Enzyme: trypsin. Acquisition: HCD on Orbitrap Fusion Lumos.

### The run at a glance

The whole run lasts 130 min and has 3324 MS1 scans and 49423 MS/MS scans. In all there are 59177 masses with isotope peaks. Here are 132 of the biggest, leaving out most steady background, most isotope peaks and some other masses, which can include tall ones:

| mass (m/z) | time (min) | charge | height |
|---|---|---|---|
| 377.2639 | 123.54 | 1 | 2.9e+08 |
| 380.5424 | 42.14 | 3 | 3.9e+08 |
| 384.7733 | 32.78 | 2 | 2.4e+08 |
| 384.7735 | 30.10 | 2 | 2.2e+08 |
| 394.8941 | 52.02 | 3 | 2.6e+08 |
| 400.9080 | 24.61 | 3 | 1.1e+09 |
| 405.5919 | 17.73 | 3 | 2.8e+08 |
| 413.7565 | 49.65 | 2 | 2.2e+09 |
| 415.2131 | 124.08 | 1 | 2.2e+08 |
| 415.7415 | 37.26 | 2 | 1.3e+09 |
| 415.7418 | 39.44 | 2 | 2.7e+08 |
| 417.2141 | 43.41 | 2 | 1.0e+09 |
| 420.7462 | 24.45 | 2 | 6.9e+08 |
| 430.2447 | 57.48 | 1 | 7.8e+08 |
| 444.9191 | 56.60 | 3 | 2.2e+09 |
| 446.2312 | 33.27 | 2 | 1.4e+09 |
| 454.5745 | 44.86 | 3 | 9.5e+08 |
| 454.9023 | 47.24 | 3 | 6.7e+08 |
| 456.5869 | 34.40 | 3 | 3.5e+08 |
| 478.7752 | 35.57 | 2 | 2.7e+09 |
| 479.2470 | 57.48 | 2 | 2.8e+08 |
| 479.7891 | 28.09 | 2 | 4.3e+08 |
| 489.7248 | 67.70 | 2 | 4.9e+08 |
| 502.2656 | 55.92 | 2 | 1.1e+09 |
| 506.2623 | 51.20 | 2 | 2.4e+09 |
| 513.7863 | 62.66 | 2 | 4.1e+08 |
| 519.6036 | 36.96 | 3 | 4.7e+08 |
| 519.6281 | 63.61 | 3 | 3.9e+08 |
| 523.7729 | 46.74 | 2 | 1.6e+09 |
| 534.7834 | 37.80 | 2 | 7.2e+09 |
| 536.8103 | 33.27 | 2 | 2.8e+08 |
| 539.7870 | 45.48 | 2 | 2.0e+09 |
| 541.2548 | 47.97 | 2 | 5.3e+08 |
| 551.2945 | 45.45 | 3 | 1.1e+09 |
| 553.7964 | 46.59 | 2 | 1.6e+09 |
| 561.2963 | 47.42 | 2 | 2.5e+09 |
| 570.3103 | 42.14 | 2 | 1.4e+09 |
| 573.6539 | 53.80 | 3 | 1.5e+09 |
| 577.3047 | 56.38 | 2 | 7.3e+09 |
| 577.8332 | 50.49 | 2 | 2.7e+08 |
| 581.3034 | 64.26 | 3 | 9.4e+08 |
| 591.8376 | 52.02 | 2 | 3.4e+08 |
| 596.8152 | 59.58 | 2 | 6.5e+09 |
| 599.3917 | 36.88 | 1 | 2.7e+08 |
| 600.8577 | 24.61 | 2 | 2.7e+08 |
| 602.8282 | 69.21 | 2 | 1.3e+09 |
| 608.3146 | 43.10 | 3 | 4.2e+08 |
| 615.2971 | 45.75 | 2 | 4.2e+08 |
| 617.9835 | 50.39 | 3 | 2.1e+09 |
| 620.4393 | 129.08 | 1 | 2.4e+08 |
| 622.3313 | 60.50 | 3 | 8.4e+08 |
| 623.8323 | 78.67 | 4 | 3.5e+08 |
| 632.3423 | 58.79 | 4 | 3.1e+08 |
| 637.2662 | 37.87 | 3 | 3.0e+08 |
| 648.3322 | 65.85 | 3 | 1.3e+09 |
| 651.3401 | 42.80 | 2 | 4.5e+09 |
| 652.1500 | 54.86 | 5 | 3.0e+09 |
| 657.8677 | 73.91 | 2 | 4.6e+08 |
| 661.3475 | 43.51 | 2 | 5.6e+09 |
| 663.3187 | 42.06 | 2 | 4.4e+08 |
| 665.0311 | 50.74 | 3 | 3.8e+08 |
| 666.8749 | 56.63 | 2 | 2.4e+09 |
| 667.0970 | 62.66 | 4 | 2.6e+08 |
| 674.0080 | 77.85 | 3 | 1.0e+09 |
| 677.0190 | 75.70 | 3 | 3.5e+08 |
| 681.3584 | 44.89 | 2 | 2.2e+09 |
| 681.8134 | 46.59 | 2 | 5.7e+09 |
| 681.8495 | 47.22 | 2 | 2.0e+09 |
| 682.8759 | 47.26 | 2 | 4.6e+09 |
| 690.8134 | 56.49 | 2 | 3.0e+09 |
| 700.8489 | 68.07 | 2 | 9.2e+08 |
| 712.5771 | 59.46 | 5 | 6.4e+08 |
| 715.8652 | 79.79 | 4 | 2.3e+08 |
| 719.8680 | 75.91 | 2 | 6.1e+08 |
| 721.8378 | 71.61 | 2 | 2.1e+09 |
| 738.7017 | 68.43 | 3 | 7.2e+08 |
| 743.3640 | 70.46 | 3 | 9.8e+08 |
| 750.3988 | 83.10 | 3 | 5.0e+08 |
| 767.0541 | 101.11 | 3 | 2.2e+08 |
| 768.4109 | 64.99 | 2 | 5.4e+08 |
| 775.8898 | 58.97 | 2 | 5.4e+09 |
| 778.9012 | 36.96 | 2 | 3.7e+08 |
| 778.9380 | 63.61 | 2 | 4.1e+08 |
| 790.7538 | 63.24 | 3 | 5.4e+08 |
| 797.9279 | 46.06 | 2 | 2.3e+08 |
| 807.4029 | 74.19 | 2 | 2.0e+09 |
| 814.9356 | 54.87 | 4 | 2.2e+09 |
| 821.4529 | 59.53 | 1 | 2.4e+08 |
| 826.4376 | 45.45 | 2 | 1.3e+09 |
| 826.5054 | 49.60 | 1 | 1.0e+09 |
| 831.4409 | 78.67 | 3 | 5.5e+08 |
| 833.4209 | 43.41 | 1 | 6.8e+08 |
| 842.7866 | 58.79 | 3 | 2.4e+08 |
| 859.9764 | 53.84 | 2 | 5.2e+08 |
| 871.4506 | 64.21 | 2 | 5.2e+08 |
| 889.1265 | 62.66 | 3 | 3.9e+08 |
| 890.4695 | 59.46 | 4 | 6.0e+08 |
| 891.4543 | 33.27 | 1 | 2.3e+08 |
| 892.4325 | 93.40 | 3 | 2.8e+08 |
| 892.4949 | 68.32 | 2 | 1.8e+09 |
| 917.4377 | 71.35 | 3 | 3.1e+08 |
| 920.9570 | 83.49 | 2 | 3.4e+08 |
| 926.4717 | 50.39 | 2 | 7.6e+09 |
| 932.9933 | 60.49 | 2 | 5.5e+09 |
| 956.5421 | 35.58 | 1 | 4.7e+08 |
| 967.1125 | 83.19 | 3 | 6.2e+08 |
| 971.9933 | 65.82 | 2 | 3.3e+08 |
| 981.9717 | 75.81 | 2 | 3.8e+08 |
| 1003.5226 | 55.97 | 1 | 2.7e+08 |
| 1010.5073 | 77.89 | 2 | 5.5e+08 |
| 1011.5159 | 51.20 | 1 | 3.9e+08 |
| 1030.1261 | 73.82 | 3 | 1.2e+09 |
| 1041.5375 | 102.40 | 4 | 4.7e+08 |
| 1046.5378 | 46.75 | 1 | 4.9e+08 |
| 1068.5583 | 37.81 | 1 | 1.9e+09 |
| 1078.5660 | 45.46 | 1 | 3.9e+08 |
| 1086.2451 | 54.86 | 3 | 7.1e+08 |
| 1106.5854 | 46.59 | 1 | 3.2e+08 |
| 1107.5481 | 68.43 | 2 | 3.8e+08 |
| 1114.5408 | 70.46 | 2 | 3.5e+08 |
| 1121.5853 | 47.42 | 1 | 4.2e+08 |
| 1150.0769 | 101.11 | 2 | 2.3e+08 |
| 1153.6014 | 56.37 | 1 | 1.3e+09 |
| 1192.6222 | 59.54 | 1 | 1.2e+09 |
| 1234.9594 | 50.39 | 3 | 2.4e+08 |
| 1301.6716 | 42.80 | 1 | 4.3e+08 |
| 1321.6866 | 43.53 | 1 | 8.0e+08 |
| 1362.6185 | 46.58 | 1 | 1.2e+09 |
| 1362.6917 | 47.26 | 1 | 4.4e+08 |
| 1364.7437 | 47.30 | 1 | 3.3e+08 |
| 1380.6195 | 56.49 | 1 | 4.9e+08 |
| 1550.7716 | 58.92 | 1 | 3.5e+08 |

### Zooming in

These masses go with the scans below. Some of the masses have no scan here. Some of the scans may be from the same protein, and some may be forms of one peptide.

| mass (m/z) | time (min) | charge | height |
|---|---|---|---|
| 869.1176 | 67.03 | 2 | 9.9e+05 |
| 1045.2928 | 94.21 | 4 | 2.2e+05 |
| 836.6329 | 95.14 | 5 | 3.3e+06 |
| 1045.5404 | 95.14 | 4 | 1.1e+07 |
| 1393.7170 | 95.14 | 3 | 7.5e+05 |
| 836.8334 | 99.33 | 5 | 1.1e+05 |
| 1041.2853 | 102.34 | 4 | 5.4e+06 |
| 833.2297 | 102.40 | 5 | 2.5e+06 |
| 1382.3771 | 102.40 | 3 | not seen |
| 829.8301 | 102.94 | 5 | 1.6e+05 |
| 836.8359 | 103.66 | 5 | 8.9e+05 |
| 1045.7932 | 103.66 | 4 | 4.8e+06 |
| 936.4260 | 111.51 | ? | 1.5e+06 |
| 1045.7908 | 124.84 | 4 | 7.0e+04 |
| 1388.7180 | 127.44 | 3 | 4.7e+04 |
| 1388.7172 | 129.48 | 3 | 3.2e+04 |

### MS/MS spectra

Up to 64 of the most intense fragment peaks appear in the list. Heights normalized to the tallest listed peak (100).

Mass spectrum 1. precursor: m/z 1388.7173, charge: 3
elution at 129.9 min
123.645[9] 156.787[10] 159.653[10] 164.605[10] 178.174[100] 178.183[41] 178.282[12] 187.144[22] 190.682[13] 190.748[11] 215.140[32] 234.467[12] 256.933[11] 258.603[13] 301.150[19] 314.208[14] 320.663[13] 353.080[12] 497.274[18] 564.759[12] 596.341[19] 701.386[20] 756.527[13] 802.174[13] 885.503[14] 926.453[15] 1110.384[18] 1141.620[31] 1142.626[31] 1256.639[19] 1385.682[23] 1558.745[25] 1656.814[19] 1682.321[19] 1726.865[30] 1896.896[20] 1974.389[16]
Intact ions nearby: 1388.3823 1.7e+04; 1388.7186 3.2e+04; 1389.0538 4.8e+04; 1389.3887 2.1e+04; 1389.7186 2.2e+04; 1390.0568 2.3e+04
Interpreted peaks:
187.14  a2
215.14  b2
301.15  internal VNS
314.21  b3
497.27  b5-H2O
596.34  b6-H2O
701.39  y6
885.50  y8
1141.62  y11
1142.63  y11 M+1
1256.64  y12
1385.68  y13
1656.81  y16
1682.32  y32-NH3(2+)
1896.90  b37(2+)
First choice: TLVNSVVAQ(+0.98)EAVTQIVEVGTMVTHVGDEN(+0.98)GQAAIAEEKPK
Certainty: doubtful, 30%
Next best: TLVNSVVAQEAVTQ(+0.98)IVEVGTMVTHVGDEN(+0.98)GQAAIAEEKPK - doubtful, 25%; none of these - tentative, 45%
Same sequence; the site is what is uncertain.

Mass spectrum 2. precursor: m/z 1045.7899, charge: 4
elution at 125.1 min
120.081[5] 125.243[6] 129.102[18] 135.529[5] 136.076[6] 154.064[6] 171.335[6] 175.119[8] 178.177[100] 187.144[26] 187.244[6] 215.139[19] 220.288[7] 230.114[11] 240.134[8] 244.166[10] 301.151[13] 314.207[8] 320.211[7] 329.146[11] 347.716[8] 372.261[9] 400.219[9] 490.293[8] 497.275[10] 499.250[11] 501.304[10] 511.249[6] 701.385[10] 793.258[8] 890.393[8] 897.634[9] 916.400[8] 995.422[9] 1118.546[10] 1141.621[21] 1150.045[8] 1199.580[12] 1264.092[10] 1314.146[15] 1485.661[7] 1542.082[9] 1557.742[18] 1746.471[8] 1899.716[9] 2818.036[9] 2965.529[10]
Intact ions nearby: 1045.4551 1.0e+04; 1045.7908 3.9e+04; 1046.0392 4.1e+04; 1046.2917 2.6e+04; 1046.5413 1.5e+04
Interpreted peaks:
129.10  y1-H2O
187.14  a2
215.14  b2
244.17  y2
301.15  internal VNS
314.21  b3
329.15  internal AQE
372.26  y3
400.22  internal VNSV
497.28  b5-H2O
501.30  y4
701.39  y6
1141.62  y11
1150.05  y22(2+)
1199.58  y23(2+)
1264.09  y24(2+)
1557.74  y15
First choice: TLVNSVVAQEAVTQIVEVGTM(+15.99)VTHVGDEN(+0.98)GQAAIAEEKPK picked at isotope +1
Certainty: leaning, 80%
Next best: none of these - doubtful, 20%

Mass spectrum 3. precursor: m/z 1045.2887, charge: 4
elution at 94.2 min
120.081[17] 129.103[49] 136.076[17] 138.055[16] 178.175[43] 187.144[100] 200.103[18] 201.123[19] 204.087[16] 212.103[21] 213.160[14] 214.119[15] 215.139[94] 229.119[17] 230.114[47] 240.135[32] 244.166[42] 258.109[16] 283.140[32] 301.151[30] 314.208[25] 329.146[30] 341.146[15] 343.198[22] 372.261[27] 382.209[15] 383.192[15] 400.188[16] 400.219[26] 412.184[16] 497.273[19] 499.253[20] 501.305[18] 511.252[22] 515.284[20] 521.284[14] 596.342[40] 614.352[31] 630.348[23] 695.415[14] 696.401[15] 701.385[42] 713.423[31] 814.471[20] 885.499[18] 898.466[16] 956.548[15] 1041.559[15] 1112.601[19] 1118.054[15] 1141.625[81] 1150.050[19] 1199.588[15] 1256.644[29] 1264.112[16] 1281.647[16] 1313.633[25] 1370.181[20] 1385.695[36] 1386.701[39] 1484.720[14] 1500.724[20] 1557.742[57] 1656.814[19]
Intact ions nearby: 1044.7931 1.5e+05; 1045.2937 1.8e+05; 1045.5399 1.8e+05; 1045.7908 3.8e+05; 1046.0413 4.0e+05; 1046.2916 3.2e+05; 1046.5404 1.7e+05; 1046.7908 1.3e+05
Interpreted peaks:
129.10  y1-H2O
187.14  a2
200.10  internal AQ
201.12  internal VT
212.10  internal TQ-H2O
213.16  internal LV
214.12  internal VN
215.14  b2
229.12  internal VE
230.11  internal TQ
244.17  y2
258.11  internal QE
283.14  internal VNS-H2O
301.15  internal VNS
314.21  b3
329.15  internal AQE
343.20  internal TQI
372.26  y3
400.22  internal VNSV
497.27  b5-H2O
501.31  y4
515.28  b5
596.34  b6-H2O
614.35  b6
630.35  y5
695.42  b7-H2O
696.40  b7-NH3
701.39  y6
713.42  b7
814.47  y7
885.50  y8
956.55  y9
1041.56  b10
1112.60  b11
1141.63  y11
First choice: TLVNSVVAQEAVTQIVEVGTM(+15.99)VTHVGDENGQAAIAEEKPK
Certainty: fairly confident, 90%
Next best: n/a

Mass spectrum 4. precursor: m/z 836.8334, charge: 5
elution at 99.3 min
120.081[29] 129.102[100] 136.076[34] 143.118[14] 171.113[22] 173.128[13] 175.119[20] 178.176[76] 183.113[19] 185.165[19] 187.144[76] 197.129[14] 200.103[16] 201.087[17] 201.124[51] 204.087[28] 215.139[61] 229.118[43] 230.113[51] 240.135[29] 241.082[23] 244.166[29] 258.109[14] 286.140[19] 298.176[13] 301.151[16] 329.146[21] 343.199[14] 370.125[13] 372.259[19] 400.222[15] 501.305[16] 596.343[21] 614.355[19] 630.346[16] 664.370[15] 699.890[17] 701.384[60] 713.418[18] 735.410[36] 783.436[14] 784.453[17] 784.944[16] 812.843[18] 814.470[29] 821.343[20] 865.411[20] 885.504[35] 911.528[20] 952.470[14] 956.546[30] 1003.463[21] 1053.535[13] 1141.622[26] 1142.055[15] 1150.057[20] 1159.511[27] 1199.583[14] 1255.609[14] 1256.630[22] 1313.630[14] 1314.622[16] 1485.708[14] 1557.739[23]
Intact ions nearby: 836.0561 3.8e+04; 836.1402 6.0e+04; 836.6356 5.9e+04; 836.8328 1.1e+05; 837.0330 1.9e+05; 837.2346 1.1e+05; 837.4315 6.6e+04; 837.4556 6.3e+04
Interpreted peaks:
129.10  y1-H2O
187.14  a2
197.13  b2-H2O
215.14  b2
244.17  y2
286.14  internal EVG
301.15  internal VNS
329.15  internal AQE
343.20  internal TQI
372.26  y3
400.22  internal VNSV
501.31  y4
596.34  b6-H2O
614.36  b6
630.35  y5
701.38  y6
713.42  b7
784.45  b8
814.47  y7
885.50  y8
956.55  y9
1141.62  y11
1150.06  y22(2+)
1199.58  y23(2+)
1313.63  y25(2+)
1557.74  y15
First choice: TLVNSVVAQEAVTQIVEVGTM(+15.99)VTHVGDEN(+0.98)GQAAIAEEKPK picked at isotope +1
Certainty: fairly confident, 85%
Next best: none of these - doubtful, 15%

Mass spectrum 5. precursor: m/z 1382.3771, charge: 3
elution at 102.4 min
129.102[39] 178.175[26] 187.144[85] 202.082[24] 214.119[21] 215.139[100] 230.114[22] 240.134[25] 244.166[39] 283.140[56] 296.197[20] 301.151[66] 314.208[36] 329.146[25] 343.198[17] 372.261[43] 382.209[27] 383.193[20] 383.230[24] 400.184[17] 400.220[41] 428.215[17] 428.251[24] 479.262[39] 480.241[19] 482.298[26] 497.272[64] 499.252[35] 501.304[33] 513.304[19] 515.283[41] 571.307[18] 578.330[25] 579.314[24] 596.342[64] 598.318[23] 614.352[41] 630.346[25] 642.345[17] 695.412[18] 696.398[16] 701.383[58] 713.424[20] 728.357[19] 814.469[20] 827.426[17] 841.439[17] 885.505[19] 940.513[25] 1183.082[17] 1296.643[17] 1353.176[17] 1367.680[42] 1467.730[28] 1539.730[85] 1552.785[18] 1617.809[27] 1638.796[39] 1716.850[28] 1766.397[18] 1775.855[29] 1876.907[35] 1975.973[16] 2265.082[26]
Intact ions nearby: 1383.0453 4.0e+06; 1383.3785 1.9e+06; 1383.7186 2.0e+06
Interpreted peaks:
129.10  y1-H2O
187.14  a2
202.08  internal NS
214.12  internal VN
215.14  b2
230.11  internal TQ
244.17  y2
283.14  internal VNS-H2O
296.20  b3-H2O
301.15  internal VNS
314.21  b3
329.15  internal AQE
343.20  internal TQI
372.26  y3
400.18  internal AQEA
400.22  internal VNSV
428.22  internal VAQE
428.25  b4
497.27  b5-H2O
501.30  y4
515.28  b5
596.34  b6-H2O
614.35  b6
630.35  y5
695.41  b7-H2O
696.40  b7-NH3
701.38  y6
713.42  b7
814.47  y7
885.51  y8
1296.64  y25(2+)
1353.18  y26(2+)
1367.68  y13
1467.73  y28(2+)
1539.73  y15
1552.79  y30(2+)
1638.80  y16
1716.85  y33(2+)
1766.40  y34(2+)
1775.86  y17
1876.91  y18
1975.97  y19
2265.08  y22
First choice: TLVNSVVAQEAVTQIVEVGTMVTHVGDEN(-17.03)GQAAIAEEKPK
Certainty: tentative, 45%
Next best: TLVNSVVAQEAVTQIVEVGTMVTHVGDENGQ(-17.03)AAIAEEKPK - doubtful, 25%; none of these - doubtful, 30%
Same sequence; the site is what is uncertain.

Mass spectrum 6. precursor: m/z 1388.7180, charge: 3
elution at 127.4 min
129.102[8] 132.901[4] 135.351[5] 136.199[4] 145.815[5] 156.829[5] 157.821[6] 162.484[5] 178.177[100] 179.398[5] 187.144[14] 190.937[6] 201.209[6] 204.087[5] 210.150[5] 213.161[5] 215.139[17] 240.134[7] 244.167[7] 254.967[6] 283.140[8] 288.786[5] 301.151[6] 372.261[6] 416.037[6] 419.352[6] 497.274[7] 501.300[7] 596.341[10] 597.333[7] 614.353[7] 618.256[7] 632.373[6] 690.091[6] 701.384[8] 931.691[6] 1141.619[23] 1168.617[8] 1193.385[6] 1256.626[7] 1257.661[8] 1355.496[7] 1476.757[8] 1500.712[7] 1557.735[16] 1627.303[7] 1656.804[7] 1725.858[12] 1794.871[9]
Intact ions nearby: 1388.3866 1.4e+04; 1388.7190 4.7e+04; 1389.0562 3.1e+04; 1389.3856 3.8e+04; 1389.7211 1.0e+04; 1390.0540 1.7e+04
Interpreted peaks:
129.10  y1-H2O
187.14  a2
215.14  b2
244.17  y2
283.14  internal VNS-H2O
301.15  internal VNS
372.26  y3
497.27  b5-H2O
501.30  y4
596.34  b6-H2O
597.33  b6-NH3
614.35  b6
701.38  y6
1141.62  y11
1476.76  y28(2+)
1500.71  y14
1557.74  y15
1656.80  y16
1725.86  y33(2+)
First choice: TLVNSVVAQEAVTQIVEVGTMVTHVGDEN(+0.98)GQAAIAEEKPK picked at isotope +1
Certainty: fairly confident, 90%
Next best: n/a

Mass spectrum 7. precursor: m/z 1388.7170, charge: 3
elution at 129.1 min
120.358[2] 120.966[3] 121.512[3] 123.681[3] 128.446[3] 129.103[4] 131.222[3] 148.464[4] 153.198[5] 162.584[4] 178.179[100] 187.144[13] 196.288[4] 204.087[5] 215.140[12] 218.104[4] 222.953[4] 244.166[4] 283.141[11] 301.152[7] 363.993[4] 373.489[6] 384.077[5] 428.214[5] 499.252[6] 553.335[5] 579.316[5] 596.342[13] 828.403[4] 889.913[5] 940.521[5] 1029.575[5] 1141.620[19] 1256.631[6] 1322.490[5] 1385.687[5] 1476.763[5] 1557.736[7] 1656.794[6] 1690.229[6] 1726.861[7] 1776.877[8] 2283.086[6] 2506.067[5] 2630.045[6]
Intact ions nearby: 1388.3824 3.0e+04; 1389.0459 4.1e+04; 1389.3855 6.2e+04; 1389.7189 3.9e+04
Interpreted peaks:
129.10  y1-H2O
187.14  a2
215.14  b2
244.17  y2
283.14  internal VNS-H2O
301.15  internal VNS
428.21  internal VAQE
596.34  b6-H2O
1141.62  y11
1256.63  y12
1385.69  y13
1476.76  y28(2+)
1557.74  y15
1656.79  y16
2283.09  y22
First choice: TLVNSVVAQEAVTQIVEVGTMVTHVGDEN(+0.98)GQAAIAEEKPK picked at isotope +1
Certainty: tentative, 50%
Next best: none of these - tentative, 50%

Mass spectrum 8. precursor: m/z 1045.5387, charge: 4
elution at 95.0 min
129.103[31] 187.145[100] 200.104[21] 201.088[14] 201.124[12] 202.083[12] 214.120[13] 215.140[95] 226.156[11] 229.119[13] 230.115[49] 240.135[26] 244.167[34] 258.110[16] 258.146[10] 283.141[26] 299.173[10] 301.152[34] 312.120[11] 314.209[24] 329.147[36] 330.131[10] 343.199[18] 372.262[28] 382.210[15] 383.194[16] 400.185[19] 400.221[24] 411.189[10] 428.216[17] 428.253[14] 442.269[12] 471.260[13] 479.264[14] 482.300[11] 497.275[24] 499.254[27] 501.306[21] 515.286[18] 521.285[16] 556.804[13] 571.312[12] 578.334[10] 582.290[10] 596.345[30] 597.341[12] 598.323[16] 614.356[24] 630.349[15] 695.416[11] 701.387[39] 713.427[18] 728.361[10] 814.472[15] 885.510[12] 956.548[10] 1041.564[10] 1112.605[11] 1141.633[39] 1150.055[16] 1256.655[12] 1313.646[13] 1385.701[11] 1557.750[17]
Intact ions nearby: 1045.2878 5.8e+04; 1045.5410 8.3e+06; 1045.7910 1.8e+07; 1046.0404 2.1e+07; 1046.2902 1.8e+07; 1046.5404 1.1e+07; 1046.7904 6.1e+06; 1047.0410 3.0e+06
Against scan 3, the neutral mass is about 1.00 Da heavier. Recurring here: that scan's y3, y4, y5, y6, y7, y8, y9 and y11.
Interpreted peaks:
129.10  y1-H2O
187.15  a2
200.10  internal AQ
201.09  internal EA
201.12  internal VT
202.08  internal NS
214.12  internal VN
215.14  b2
226.16  y2-H2O
229.12  internal VE
230.12  internal TQ
240.14  internal EK-H2O
244.17  y2
258.11  internal QE
258.15  internal EK
283.14  internal VNS-H2O
299.17  internal VAQ
301.15  internal VNS
312.12  internal AEE-H2O
314.21  b3
329.15  internal AQE
330.13  internal AEE
343.20  internal TQI
372.26  y3
400.19  internal AQEA
400.22  internal VNSV
428.22  internal VAQE
428.25  b4
442.27  internal VTQI
497.28  b5-H2O
501.31  y4
515.29  b5
571.31  y11(2+)
596.35  b6-H2O
614.36  b6
630.35  y5
695.42  b7-H2O
701.39  y6
713.43  b7
814.47  y7
885.51  y8
956.55  y9
1041.56  b10
1112.61  b11
1141.63  y11
1150.06  y22(2+)
1256.66  y12
1313.65  y25(2+)
1385.70  y13
1557.75  y15
First choice: TLVNSVVAQEAVTQIVEVGTM(+15.99)VTHVGDEN(+0.98)GQAAIAEEKPK
Certainty: confident, 98%
Next best: n/a

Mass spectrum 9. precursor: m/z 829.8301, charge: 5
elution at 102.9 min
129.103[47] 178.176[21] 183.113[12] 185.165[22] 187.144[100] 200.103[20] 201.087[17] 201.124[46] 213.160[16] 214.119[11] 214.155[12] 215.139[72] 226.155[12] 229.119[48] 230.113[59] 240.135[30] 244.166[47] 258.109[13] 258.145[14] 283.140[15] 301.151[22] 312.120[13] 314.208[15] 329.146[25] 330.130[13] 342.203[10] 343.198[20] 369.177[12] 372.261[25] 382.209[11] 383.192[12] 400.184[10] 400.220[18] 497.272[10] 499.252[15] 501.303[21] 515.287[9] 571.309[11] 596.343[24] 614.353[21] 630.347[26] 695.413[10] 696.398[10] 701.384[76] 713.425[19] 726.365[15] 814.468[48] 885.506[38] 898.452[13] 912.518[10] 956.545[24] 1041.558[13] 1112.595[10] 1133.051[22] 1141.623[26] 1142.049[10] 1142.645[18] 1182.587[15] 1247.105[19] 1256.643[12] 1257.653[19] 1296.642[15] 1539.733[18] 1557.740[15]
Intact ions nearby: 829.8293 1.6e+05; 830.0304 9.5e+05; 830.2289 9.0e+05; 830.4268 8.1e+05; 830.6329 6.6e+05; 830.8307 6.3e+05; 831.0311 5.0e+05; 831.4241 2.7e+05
Relative to scan 3, this peptide measures about 33.01 Da lighter. The peaks in common include scan 3's y3, y4, y5, y6, y7, y8, y9 and y11.
Interpreted peaks:
129.10  y1-H2O
183.11  internal VT-H2O
185.17  internal LV-CO
187.14  a2
200.10  internal AQ
201.09  internal EA
201.12  internal VT
213.16  internal LV
214.12  internal VN
215.14  b2
226.16  y2-H2O
229.12  internal VE
230.11  internal TQ
240.14  internal EK-H2O
244.17  y2
258.11  internal QE
258.15  internal EK
283.14  internal VNS-H2O
301.15  internal VNS
312.12  internal AEE-H2O
314.21  b3
329.15  internal AQE
330.13  internal AEE
342.20  internal IVE
343.20  internal TQI
372.26  y3
400.18  internal AQEA
400.22  internal VNSV
497.27  b5-H2O
501.30  y4
515.29  b5
596.34  b6-H2O
614.35  b6
630.35  y5
695.41  b7-H2O
696.40  b7-NH3
701.38  y6
713.43  b7
814.47  y7
885.51  y8
912.52  b9
956.55  y9
1041.56  b10
1112.60  b11
1133.05  y22(2+)
1141.62  y11
1182.59  y23(2+)
1247.11  y24(2+)
1296.64  y25(2+)
1539.73  y15
First choice: TLVNSVVAQEAVTQIVEVGTMVTHVGDEN(-17.03)GQAAIAEEKPK
Certainty: leaning, 70%
Next best: none of these - doubtful, 30%

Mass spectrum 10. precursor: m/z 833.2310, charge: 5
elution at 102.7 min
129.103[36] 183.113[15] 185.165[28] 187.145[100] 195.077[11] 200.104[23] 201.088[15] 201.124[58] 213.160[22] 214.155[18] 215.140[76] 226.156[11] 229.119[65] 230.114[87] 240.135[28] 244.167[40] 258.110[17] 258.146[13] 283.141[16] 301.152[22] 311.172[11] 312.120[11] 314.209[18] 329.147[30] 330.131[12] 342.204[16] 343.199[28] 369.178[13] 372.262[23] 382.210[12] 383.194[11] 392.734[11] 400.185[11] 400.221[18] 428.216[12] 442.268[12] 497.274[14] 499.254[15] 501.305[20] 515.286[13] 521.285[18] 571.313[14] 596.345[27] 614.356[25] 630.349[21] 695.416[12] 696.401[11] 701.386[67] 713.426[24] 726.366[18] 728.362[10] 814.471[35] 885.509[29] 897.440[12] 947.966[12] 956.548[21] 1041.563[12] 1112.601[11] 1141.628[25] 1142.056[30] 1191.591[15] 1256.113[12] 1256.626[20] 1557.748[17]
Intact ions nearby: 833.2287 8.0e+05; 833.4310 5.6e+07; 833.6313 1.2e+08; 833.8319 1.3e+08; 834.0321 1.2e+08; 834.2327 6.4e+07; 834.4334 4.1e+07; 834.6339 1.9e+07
Relative to scan 3, this peptide measures about 16.01 Da lighter. The peaks in common include that scan's y3, y4, y5, y6, y7, y8, y9 and y11.
Interpreted peaks:
129.10  y1-H2O
183.11  internal VT-H2O
185.17  internal LV-CO
187.15  a2
200.10  internal AQ
201.09  internal EA
201.12  internal VT
213.16  internal LV
215.14  b2
226.16  y2-H2O
229.12  internal VE
230.11  internal TQ
240.14  internal EK-H2O
244.17  y2
258.11  internal QE
258.15  internal EK
283.14  internal VNS-H2O
301.15  internal VNS
312.12  internal AEE-H2O
314.21  b3
329.15  internal AQE
330.13  internal AEE
342.20  internal IVE
343.20  internal TQI
372.26  y3
400.19  internal AQEA
400.22  internal VNSV
428.22  internal VAQE
442.27  internal VTQI
497.27  b5-H2O
501.31  y4
515.29  b5
571.31  y11(2+)
596.35  b6-H2O
614.36  b6
630.35  y5
695.42  b7-H2O
696.40  b7-NH3
701.39  y6
713.43  b7
814.47  y7
885.51  y8
956.55  y9
1041.56  b10
1112.60  b11
1141.63  y11
First choice: TLVNSVVAQEAVTQIVEVGTMVTHVGDENGQAAIAEEKPK
Certainty: fairly confident, 90%
Next best: n/a

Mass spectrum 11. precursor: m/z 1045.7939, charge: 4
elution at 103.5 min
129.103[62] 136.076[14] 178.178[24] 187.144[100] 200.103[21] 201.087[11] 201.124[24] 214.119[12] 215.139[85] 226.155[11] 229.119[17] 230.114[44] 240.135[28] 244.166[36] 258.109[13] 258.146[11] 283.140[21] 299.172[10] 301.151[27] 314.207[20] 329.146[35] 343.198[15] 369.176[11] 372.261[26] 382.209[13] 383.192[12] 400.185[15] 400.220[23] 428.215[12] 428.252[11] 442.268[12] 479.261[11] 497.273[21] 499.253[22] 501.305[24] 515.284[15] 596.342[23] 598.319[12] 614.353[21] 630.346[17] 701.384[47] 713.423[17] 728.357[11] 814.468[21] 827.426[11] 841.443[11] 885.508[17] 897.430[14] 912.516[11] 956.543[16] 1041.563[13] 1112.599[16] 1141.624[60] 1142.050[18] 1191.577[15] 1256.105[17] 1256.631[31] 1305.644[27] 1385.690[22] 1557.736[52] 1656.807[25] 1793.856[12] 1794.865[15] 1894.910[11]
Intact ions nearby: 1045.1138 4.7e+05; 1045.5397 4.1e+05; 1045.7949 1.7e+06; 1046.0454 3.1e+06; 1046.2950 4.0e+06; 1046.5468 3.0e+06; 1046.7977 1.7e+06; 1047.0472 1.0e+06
Interpreted peaks:
129.10  y1-H2O
187.14  a2
200.10  internal AQ
201.09  internal EA
201.12  internal VT
214.12  internal VN
215.14  b2
226.16  y2-H2O
229.12  internal VE
230.11  internal TQ
240.14  internal EK-H2O
244.17  y2
258.11  internal QE
258.15  internal EK
283.14  internal VNS-H2O
299.17  internal VAQ
301.15  internal VNS
314.21  b3
329.15  internal AQE
343.20  internal TQI
372.26  y3
400.19  internal AQEA
400.22  internal VNSV
428.22  internal VAQE
428.25  b4
442.27  internal VTQI
497.27  b5-H2O
501.31  y4
515.28  b5
596.34  b6-H2O
614.35  b6
630.35  y5
701.38  y6
713.42  b7
814.47  y7
885.51  y8
897.43  y17(2+)
912.52  b9
956.54  y9
1041.56  b10
1112.60  b11
1141.62  y11
1385.69  y13
1557.74  y15
1656.81  y16
1793.86  y17
1794.87  y17 M+1
1894.91  y18
First choice: TLVNSVVAQEAVTQIVEVGTM(+15.99)VTHVGDEN(+0.98)GQAAIAEEKPK picked at isotope +1
Certainty: fairly confident, 90%
Next best: n/a

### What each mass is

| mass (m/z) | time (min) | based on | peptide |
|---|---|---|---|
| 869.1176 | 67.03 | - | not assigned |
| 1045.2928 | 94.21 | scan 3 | TLVNSVVAQEAVTQIVEVGTM(+15.99)VTHVGDENGQAAIAEEKPK |
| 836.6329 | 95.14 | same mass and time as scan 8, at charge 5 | TLVNSVVAQEAVTQIVEVGTM(+15.99)VTHVGDEN(+0.98)GQAAIAEEKPK |
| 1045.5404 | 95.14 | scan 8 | TLVNSVVAQEAVTQIVEVGTM(+15.99)VTHVGDEN(+0.98)GQAAIAEEKPK |
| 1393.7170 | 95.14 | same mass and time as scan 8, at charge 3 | TLVNSVVAQEAVTQIVEVGTM(+15.99)VTHVGDEN(+0.98)GQAAIAEEKPK |
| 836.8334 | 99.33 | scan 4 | TLVNSVVAQEAVTQIVEVGTM(+15.99)VTHVGDEN(+0.98)GQAAIAEEKPK picked at isotope +1 |
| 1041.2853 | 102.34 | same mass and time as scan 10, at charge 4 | TLVNSVVAQEAVTQIVEVGTMVTHVGDENGQAAIAEEKPK |
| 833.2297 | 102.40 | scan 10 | TLVNSVVAQEAVTQIVEVGTMVTHVGDENGQAAIAEEKPK |
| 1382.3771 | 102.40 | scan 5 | TLVNSVVAQEAVTQIVEVGTMVTHVGDEN(-17.03)GQAAIAEEKPK (only a guess) |
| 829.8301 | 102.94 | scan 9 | TLVNSVVAQEAVTQIVEVGTMVTHVGDEN(-17.03)GQAAIAEEKPK (uncertain) |
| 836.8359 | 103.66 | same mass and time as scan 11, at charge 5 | TLVNSVVAQEAVTQIVEVGTM(+15.99)VTHVGDEN(+0.98)GQAAIAEEKPK picked at isotope +1 |
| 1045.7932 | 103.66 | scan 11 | TLVNSVVAQEAVTQIVEVGTM(+15.99)VTHVGDEN(+0.98)GQAAIAEEKPK picked at isotope +1 |
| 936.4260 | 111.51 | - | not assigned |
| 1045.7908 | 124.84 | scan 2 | TLVNSVVAQEAVTQIVEVGTM(+15.99)VTHVGDEN(+0.98)GQAAIAEEKPK picked at isotope +1 (uncertain) |
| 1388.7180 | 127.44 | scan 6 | TLVNSVVAQEAVTQIVEVGTMVTHVGDEN(+0.98)GQAAIAEEKPK picked at isotope +1 |
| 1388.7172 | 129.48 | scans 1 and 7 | TLVNSVVAQEAVTQIVEVGTMVTHVGDEN(+0.98)GQAAIAEEKPK picked at isotope +1 (uncertain) |